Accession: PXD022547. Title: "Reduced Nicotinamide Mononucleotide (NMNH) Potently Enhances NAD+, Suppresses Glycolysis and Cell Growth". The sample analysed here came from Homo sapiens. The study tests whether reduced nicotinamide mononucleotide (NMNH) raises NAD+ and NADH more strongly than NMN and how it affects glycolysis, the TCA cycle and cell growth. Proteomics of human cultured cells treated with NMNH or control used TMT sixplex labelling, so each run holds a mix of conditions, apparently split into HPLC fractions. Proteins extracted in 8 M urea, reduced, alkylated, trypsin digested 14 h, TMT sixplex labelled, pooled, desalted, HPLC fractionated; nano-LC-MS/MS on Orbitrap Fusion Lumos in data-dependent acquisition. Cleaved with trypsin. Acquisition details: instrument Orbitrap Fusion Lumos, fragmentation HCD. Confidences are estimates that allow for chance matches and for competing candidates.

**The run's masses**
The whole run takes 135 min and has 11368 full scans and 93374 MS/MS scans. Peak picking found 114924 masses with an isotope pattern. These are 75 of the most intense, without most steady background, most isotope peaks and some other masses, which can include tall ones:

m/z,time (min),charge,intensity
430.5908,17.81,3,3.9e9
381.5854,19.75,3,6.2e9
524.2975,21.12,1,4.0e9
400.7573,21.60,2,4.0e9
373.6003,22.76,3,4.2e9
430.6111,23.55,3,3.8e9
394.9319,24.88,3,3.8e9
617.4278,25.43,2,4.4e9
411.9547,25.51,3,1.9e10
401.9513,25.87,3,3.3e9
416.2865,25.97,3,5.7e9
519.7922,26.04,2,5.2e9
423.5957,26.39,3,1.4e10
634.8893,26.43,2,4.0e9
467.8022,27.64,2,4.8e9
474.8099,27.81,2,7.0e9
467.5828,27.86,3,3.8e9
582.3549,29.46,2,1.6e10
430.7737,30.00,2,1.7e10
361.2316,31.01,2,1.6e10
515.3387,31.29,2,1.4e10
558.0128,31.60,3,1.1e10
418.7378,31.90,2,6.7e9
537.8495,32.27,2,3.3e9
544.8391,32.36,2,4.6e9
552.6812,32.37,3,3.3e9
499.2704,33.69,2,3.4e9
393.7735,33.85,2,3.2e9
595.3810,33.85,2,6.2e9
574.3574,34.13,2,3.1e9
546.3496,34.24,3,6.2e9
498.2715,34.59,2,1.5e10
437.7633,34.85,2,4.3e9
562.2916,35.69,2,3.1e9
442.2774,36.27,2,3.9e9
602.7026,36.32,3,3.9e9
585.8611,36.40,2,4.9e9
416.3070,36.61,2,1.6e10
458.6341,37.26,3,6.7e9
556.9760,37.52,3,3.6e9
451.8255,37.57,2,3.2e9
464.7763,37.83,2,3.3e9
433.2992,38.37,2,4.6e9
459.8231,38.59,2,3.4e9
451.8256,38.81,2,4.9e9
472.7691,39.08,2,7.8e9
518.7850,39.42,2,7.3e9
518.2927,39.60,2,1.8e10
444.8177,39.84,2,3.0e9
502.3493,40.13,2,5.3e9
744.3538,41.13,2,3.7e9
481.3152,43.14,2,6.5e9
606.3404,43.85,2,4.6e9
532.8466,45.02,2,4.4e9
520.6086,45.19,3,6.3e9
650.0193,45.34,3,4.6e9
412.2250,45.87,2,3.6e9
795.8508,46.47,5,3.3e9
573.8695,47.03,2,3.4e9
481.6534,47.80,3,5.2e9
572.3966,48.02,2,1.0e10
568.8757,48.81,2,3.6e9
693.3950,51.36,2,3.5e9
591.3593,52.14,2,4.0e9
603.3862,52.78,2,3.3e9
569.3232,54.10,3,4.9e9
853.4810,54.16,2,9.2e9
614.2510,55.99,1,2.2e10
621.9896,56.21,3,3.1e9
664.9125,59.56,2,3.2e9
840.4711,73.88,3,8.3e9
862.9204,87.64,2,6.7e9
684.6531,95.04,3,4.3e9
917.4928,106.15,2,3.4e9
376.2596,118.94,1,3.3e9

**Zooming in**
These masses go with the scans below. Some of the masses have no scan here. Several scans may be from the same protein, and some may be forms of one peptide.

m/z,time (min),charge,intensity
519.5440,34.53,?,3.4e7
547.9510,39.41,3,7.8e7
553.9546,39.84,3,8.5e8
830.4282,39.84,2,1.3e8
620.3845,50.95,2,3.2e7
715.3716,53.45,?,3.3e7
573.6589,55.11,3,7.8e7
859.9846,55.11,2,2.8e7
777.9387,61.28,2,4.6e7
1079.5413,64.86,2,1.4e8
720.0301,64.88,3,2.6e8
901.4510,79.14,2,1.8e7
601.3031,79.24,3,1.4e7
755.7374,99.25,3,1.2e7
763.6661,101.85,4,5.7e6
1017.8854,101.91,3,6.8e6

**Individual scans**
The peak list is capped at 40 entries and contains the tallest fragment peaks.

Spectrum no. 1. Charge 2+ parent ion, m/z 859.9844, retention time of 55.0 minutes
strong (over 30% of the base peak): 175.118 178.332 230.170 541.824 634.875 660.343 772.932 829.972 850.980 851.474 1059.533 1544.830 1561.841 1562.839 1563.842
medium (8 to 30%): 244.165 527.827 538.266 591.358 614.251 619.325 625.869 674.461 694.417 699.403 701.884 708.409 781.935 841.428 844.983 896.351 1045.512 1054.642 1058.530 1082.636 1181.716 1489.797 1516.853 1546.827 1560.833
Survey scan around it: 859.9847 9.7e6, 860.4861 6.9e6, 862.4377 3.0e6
Proposed peptide: (+229.16)-SK(+229.16)GFGFVSFER (confidence 99%)
Fragment annotation:
851.47  precursor-NH3²⁺
175.12  y1
230.17  intact tag
850.98  precursor-H2O²⁺
1544.83  b10
541.82  b6²⁺
772.93  b10²⁺
634.88  b8²⁺
591.36  b7²⁺
1045.51  y9
1082.64  b6
625.87  b8-H2O²⁺
1181.72  b7
619.33  y5-H2O
538.27  y4
841.43  y7
701.88  y10²⁺
1516.85  a10
1054.64  a6
674.46  b2
699.40  b9-H2O²⁺
708.41  b9²⁺

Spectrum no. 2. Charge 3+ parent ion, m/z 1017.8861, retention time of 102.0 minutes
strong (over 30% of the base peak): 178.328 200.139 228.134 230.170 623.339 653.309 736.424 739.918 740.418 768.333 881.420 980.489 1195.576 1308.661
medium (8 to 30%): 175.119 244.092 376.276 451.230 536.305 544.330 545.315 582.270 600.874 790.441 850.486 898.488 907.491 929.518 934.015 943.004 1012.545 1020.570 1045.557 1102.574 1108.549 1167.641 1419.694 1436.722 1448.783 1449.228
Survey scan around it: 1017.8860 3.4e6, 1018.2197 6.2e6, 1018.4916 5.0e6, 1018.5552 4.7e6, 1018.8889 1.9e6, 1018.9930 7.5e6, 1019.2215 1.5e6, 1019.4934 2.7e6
Proposed peptide: (+229.16)-SIDNK(+229.16)ALYDTFSAFGNILSC(+57.02)K(+229.16) (confidence 99%)
Fragment annotation:
740.42  b9²⁺ isotope
230.17  intact tag
736.42  y4
623.34  y3
739.92  b9²⁺
907.49  b12²⁺
1020.57  y7
545.32  b3
376.28  y1
600.87  b7²⁺
790.44  b10²⁺
898.49  b12-H2O²⁺
544.33  b6²⁺
943.00  b13²⁺
536.31  y2
1167.64  y8

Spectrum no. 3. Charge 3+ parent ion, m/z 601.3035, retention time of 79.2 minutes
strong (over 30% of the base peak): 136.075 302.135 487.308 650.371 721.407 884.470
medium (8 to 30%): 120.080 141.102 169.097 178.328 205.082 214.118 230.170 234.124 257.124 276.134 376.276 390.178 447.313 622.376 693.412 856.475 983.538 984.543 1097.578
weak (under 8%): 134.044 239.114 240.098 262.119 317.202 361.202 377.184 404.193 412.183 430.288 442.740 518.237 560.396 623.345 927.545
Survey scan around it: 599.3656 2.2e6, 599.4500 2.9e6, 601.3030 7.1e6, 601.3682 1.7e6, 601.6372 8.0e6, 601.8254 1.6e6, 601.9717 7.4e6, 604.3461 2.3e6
Proposed peptide: (+229.16)-SLGYAYVNFQQPAD (confidence 99%)
Fragment annotation:
721.41  b5
136.08  imm. Y
650.37  b4
884.47  b6
302.14  y3
487.31  b3
120.08  imm. F
230.17  intact tag
169.10  PA internal
622.38  a4
1097.58  b8
141.10  PA-CO internal
276.13  FQ internal
984.54  b7 isotope
983.54  b7
390.18  NFQ internal
234.12  NF-CO internal
257.12  QQ internal
856.48  a6
205.08  y2
693.41  a5
214.12  VN internal
430.29  b2
412.18  y4-H2O
262.12  NF internal
134.04  y1
377.18  YVN internal
317.20  b1
404.19  FQQ internal
518.24  NFQQ internal

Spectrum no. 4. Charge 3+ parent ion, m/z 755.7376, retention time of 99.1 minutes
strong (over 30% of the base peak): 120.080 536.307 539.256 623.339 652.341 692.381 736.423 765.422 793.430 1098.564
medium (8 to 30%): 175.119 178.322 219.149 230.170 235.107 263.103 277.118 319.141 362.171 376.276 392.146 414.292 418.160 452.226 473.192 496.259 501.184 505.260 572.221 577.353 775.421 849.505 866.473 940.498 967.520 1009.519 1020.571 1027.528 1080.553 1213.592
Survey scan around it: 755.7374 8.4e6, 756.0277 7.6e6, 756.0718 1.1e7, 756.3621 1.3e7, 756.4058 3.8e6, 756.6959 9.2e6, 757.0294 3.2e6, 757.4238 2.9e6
Against scan 2, the neutral mass is about 786.45 Da lighter. Shared peaks include scan 2's y1, y2, y3, y4 and y7.
Proposed peptide: (+229.16)-ALYDTFSAFGNILSC(+57.02)K(+229.16) (confidence 99%)
Fragment annotation:
623.34  y3
736.42  y4
120.08  imm. F
692.38  b4
793.43  b5
1098.56  b8
536.31  y2
376.28  y1
230.17  intact tag
1027.53  b7
1009.52  b7-H2O
940.50  b6
1020.57  y7
319.14  FGN internal
775.42  b5-H2O
577.35  b3
235.11  FS internal
1080.55  b8-H2O
414.29  b2
849.51  y5

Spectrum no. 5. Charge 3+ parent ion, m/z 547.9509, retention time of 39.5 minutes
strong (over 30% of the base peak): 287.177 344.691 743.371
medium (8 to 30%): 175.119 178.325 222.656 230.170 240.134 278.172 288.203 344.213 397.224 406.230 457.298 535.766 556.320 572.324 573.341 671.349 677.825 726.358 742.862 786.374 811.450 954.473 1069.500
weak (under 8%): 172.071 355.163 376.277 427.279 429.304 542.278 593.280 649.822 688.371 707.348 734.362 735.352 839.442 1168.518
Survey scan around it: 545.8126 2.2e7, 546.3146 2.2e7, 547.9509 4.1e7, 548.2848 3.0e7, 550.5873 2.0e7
Proposed peptide: (+229.16)-NLDD(-18.01)GIDDERLR (confidence 85%)
Fragment annotation:
287.18  y4²⁺
344.69  y5²⁺
230.17  intact tag
572.32  b3
175.12  y1
1069.50  b8
786.37  y6-NH3
535.77  y9²⁺
344.21  b1
457.30  b2
954.47  b7
222.66  y3²⁺
811.45  a6
556.32  y4-NH3
288.20  y2
278.17  y4-H2O²⁺
671.35  y5-NH3
573.34  y4
677.83  b10²⁺
726.36  b5
427.28  y3-NH3
649.82  y11²⁺
839.44  b6
734.36  b11²⁺
429.30  a2
688.37  y5
542.28  precursor-NH3³⁺
1168.52  y10-NH3
593.28  y10²⁺

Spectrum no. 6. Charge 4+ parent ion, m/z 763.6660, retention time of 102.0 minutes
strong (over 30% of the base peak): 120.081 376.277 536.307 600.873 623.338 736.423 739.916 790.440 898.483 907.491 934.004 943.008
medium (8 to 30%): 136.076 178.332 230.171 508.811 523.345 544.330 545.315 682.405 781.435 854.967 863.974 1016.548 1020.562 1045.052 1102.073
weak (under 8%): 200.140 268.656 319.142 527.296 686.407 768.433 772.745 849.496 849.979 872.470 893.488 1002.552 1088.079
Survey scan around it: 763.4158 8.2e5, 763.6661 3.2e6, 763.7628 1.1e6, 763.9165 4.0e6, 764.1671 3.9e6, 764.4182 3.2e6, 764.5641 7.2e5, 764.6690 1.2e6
Same neutral mass as scan 2, at another charge and at about the same time. The peaks in common include scan 2's b10²⁺, b12²⁺, b13²⁺, y1, y2, y3, y4 and y7.
Proposed peptide: (+229.16)-SIDNK(+229.16)ALYDTFSAFGNILSC(+57.02)K(+229.16) (confidence 99%)
Fragment annotation:
623.34  y3
736.42  y4
739.92  b9²⁺
120.08  imm. F
376.28  y1
943.01  b13²⁺
898.48  b12-H2O²⁺
600.87  b7²⁺
790.44  b10²⁺
907.49  b12²⁺
536.31  y2
934.00  b13-H2O²⁺
1102.07  b16²⁺
863.97  b11²⁺
544.33  b6²⁺
682.41  b8²⁺
230.17  intact tag
781.44  b10-H2O²⁺
1045.05  b15²⁺
545.32  b3
1016.55  b14²⁺
136.08  imm. Y
508.81  b5²⁺
1020.56  y7
854.97  b11-H2O²⁺
1002.55  y7-H2O
319.14  FGN internal
268.66  y2²⁺

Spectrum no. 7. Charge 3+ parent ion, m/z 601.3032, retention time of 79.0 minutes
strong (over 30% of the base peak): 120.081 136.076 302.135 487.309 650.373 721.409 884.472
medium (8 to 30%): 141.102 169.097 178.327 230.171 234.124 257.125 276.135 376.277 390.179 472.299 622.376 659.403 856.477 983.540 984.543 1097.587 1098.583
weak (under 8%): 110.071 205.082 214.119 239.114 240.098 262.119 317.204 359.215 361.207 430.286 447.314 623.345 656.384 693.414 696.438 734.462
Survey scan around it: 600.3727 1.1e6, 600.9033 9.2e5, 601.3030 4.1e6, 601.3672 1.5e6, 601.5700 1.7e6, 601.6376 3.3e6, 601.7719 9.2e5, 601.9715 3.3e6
Same precursor as scan 3 and at about the same time. The peaks in common include that scan's b3, b4, b5, b6, b7, b8, y2 and y3.
Proposed peptide: (+229.16)-SLGYAYVNFQQPAD (confidence 99%)
Fragment annotation:
721.41  b5
136.08  imm. Y
884.47  b6
650.37  b4
120.08  imm. F
487.31  b3
302.14  y3
230.17  intact tag
1098.58  b8 isotope
622.38  a4
141.10  PA-CO internal
169.10  PA internal
984.54  b7 isotope
983.54  b7
1097.59  b8
257.13  QQ internal
276.14  FQ internal
390.18  NFQ internal
234.12  NF-CO internal
856.48  a6
214.12  VN internal
693.41  a5
205.08  y2
262.12  NF internal
430.29  b2
317.20  b1

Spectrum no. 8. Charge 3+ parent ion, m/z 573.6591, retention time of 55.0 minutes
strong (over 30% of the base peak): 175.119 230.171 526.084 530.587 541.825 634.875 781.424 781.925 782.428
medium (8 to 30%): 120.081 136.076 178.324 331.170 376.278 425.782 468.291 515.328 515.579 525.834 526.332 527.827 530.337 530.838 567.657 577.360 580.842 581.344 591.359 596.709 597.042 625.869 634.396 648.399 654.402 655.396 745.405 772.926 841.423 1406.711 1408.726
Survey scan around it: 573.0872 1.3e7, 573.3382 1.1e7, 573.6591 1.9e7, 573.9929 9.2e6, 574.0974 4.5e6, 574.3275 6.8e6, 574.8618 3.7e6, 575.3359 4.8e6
The same neutral mass as scan 1, in a different charge state and at about the same time. The peaks in common include scan 1's b6²⁺, b7²⁺, b8²⁺, b10²⁺, y1 and y7.
Proposed peptide: (+229.16)-SK(+229.16)GFGFVSFER (confidence 99%)
Fragment annotation:
175.12  y1
230.17  intact tag
541.83  b6²⁺
634.88  b8²⁺
591.36  b7²⁺
772.93  b10²⁺
120.08  imm. F
625.87  b8-H2O²⁺
468.29  b5²⁺
567.66  precursor-H2O³⁺
841.42  y7

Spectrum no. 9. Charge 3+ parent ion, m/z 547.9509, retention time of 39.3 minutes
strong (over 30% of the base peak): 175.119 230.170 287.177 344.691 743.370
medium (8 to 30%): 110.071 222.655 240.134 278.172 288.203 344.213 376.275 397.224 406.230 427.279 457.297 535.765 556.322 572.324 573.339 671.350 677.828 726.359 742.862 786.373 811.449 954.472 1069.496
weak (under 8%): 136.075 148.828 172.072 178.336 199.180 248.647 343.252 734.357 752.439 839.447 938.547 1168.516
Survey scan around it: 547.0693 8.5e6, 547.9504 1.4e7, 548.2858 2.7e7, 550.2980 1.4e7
Same precursor as scan 5 and at about the same time. Recurring here: that scan's b8, b10²⁺, y1, y2, y3²⁺, y4²⁺, y5²⁺ and y9²⁺.
Proposed peptide: (+229.16)-NLDD(-18.01)GIDDERLR (confidence 85%)
Fragment annotation:
287.18  y4²⁺
344.69  y5²⁺
230.17  intact tag
175.12  y1
1069.50  b8
572.32  b3
222.66  y3²⁺
786.37  y6-NH3
535.77  y9²⁺
457.30  b2
954.47  b7
344.21  b1
811.45  a6
556.32  y4-NH3
288.20  y2
278.17  y4-H2O²⁺
671.35  y5-NH3
427.28  y3-NH3
677.83  b10²⁺
726.36  b5
1168.52  y10-NH3
839.45  b6

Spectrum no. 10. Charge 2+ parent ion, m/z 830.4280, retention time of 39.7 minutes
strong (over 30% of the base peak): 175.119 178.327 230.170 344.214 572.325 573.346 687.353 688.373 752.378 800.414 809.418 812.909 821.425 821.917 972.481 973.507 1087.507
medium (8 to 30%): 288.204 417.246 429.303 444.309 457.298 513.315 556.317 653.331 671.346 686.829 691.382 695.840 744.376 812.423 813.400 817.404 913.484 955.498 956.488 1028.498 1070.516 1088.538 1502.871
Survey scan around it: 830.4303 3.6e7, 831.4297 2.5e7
Relative to scan 5, the neutral mass is about 18.01 Da heavier. Recurring here: that scan's b1, b2, b3, y1, y2, y4 and y5. Moved by the same mass, divided by the ion's charge: that scan's b5 to 744.38, b7 to 972.48, b8 to 1087.51, b10²⁺ to 686.83.
Proposed peptide: (+229.16)-NLDDGIDDERLR (confidence 99%)
Fragment annotation:
687.35  b4
821.92  precursor-NH3²⁺
821.43  precursor-H2O²⁺
572.33  b3
230.17  intact tag
1087.51  b8
573.35  y4
344.21  b1
972.48  b7
973.51  y8
688.37  y5
175.12  y1
288.20  y2
956.49  y8-NH3
429.30  a2
744.38  b5
457.30  b2
686.83  b10²⁺
1070.52  y9-H2O
955.50  y8-H2O
556.32  y4-NH3
671.35  y5-NH3
444.31  y3
1088.54  y9

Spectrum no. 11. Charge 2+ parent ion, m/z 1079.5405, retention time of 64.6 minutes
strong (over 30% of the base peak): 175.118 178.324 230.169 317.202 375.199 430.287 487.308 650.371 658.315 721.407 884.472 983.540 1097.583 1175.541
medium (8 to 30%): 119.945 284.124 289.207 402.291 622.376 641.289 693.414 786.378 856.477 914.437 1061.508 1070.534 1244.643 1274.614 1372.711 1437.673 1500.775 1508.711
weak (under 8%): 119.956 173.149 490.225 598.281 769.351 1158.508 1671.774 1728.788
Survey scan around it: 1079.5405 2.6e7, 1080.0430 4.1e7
Compared with scan 3, the neutral mass is about 356.18 Da heavier. Recurring here: that scan's b1, b2, b3, b4, b5, b6, b7 and b8. Moved by the same mass: scan 3's y1 to 490.23 (y4 here), y3 to 658.32 (y6 here).
Proposed peptide: (+229.16)-SLGYAYVNFQQPADAER (confidence 99%)
Fragment annotation:
375.20  y3
721.41  b5
884.47  b6
650.37  b4
230.17  intact tag
317.20  b1
658.32  y6
487.31  b3
983.54  b7
175.12  y1
1175.54  y10
1097.58  b8
430.29  b2
622.38  a4
1508.71  y13
1437.67  y12
1274.61  y11
1070.53  precursor-H2O²⁺
1061.51  y9
1372.71  b10
1244.64  b9
641.29  y6-NH3
402.29  a2
856.48  a6
289.21  a1
914.44  y8
786.38  y7
693.41  a5
1500.78  b11
284.12  PAD internal
1728.79  y15
769.35  y7-NH3
1158.51  y10-NH3
1671.77  y14
490.23  y4

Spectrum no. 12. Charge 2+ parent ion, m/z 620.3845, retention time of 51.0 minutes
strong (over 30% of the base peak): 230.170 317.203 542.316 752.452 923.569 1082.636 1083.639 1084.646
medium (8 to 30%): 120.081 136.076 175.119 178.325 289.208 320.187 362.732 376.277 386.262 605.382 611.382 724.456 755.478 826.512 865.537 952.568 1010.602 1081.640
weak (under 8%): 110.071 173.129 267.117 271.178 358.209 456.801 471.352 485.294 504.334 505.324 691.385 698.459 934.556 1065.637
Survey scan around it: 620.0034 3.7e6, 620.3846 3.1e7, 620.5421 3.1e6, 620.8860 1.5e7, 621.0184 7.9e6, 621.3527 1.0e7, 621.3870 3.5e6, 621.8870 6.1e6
Proposed peptide: (+229.16)-SPAGPILSIR (confidence 99%)
Fragment annotation:
923.57  y9
230.17  intact tag
317.20  b1
752.45  b6
542.32  b4
175.12  y1
289.21  a1
611.38  precursor-H2O²⁺
865.54  b7
386.26  a2
952.57  b8
826.51  y8
724.46  a6
755.48  y7
934.56  b8-H2O
271.18  y2-NH3
698.46  y6
358.21  y3-NH3
485.29  b3

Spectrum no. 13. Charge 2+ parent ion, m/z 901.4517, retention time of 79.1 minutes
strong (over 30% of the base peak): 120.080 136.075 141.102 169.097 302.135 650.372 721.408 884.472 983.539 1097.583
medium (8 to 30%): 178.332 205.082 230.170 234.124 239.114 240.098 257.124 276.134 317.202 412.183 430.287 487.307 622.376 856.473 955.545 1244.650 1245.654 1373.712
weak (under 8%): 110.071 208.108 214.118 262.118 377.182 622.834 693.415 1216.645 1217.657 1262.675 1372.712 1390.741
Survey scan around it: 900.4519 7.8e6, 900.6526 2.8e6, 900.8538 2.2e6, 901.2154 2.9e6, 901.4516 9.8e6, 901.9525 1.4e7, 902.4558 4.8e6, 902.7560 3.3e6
Same neutral mass as scan 3, in a different charge state and at about the same time. The peaks in common include scan 3's b3, b4, b5, b6, b7, b8, y2 and y3.
Proposed peptide: (+229.16)-SLGYAYVNFQQPAD (confidence 99%)
Fragment annotation:
884.47  b6
721.41  b5
302.14  y3
650.37  b4
169.10  PA internal
983.54  b7
1097.58  b8
141.10  PA-CO internal
136.08  imm. Y
120.08  imm. F
230.17  intact tag
205.08  y2
487.31  b3
856.47  a6
622.38  a4
1245.65  b9 isotope
430.29  b2
412.18  y4-H2O
276.13  FQ internal
1244.65  b9
317.20  b1
234.12  NF-CO internal
955.55  a7
257.12  QQ internal
693.42  a5
1372.71  b10
262.12  NF internal
214.12  VN internal
377.18  YVN internal

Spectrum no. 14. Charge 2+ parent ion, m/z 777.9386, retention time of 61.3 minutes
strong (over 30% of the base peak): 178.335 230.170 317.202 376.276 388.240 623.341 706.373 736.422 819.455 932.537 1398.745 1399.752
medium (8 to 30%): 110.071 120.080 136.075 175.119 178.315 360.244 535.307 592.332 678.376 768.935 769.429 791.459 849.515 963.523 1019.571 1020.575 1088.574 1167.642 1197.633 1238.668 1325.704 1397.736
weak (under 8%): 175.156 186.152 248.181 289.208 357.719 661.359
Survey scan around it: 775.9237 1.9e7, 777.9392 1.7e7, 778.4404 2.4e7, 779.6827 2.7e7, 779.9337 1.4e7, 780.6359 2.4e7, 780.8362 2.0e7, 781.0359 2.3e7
Against scan 4, the neutral mass is about 710.33 Da lighter. Shared peaks include scan 4's y1, y3, y4, y5 and y7. Shifted by that mass: scan 4's b7 to 317.20 (b1 here), b8 to 388.24 (b2 here).
Proposed peptide: (+229.16)-SAFGNILSC(+57.02)K(+229.16) (confidence 99%)
Fragment annotation:
230.17  intact tag
706.37  b5
623.34  y3
819.46  b6
736.42  y4
388.24  b2
317.20  b1
932.54  b7
376.28  y1
1020.58  y7
535.31  b3
769.43  precursor-NH3²⁺
1167.64  y8
791.46  a6
768.94  precursor-H2O²⁺
1238.67  y9
1019.57  b8
849.52  y5
592.33  b4
678.38  a5
360.24  a2
120.08  imm. F
289.21  a1

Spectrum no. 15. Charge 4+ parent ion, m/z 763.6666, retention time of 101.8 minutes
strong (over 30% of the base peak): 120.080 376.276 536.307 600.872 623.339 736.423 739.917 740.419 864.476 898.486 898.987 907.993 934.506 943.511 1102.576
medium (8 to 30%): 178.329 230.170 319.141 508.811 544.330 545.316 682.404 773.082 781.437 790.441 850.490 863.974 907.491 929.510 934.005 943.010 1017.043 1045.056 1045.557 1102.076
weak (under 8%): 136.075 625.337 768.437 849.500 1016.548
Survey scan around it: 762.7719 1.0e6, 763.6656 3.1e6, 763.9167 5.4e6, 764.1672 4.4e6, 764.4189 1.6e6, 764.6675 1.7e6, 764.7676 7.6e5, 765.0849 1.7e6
The same neutral mass as scan 2, in a different charge state and at about the same time. Recurring here: scan 2's b9²⁺, b10²⁺, b12²⁺, b13²⁺, y1, y2, y3 and y4.
Proposed peptide: (+229.16)-SIDNK(+229.16)ALYDTFSAFGNILSC(+57.02)K(+229.16) (confidence 99%)
Fragment annotation:
623.34  y3
736.42  y4
740.42  b9²⁺ isotope
739.92  b9²⁺
120.08  imm. F
943.51  b13²⁺ isotope
600.87  b7²⁺
898.99  b12-H2O²⁺ isotope
1102.58  b16²⁺ isotope
934.51  b13-H2O²⁺ isotope
907.99  b12²⁺ isotope
536.31  y2
898.49  b12-H2O²⁺
376.28  y1
864.48  b11²⁺ isotope
943.01  b13²⁺
790.44  b10²⁺
907.49  b12²⁺
934.01  b13-H2O²⁺
1045.56  b15²⁺ isotope
682.40  b8²⁺
544.33  b6²⁺
230.17  intact tag
863.97  b11²⁺
781.44  b10-H2O²⁺
1102.08  b16²⁺
1017.04  b14²⁺ isotope
545.32  b3
1045.06  b15²⁺
508.81  b5²⁺
319.14  FGN internal
1016.55  b14²⁺
849.50  y5
136.08  imm. Y

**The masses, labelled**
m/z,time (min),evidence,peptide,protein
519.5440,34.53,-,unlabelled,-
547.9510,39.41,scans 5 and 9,(+229.16)-NLDD(-18.01)GIDDERLR,PABPC1 (or a close relative)
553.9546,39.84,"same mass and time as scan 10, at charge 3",(+229.16)-NLDDGIDDERLR,PABPC1 (or a close relative)
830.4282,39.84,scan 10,(+229.16)-NLDDGIDDERLR,PABPC1 (or a close relative)
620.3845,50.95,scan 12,(+229.16)-SPAGPILSIR,PABPC1 (or a close relative)
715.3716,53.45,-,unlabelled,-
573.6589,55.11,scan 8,(+229.16)-SK(+229.16)GFGFVSFER,PABPC1 (or a close relative)
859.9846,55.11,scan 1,(+229.16)-SK(+229.16)GFGFVSFER,PABPC1 (or a close relative)
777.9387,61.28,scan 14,(+229.16)-SAFGNILSC(+57.02)K(+229.16),PABPC1 (or a close relative)
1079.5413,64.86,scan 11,(+229.16)-SLGYAYVNFQQPADAER,PABPC1 (or a close relative)
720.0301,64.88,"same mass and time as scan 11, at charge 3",(+229.16)-SLGYAYVNFQQPADAER,PABPC1 (or a close relative)
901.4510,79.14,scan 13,(+229.16)-SLGYAYVNFQQPAD,PABPC1 (or a close relative)
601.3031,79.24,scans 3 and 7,(+229.16)-SLGYAYVNFQQPAD,PABPC1 (or a close relative)
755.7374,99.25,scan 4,(+229.16)-ALYDTFSAFGNILSC(+57.02)K(+229.16),PABPC1 (or a close relative)
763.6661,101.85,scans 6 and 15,(+229.16)-SIDNK(+229.16)ALYDTFSAFGNILSC(+57.02)K(+229.16),PABPC1 (or a close relative)
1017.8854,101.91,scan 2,(+229.16)-SIDNK(+229.16)ALYDTFSAFGNILSC(+57.02)K(+229.16),PABPC1 (or a close relative)

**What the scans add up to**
- Scans 1, 2, 3, 4, 5, 6, 7, 8, 9, 10, 11, 12, 13, 14 and 15: 8 peptides of Polyadenylate-binding protein 1 (PABPC1, P11940). These scans cover residues 32-41, 51-67, 109-129, 230-240 and 300-311 of its 636 residues. Each could also come from a close relative.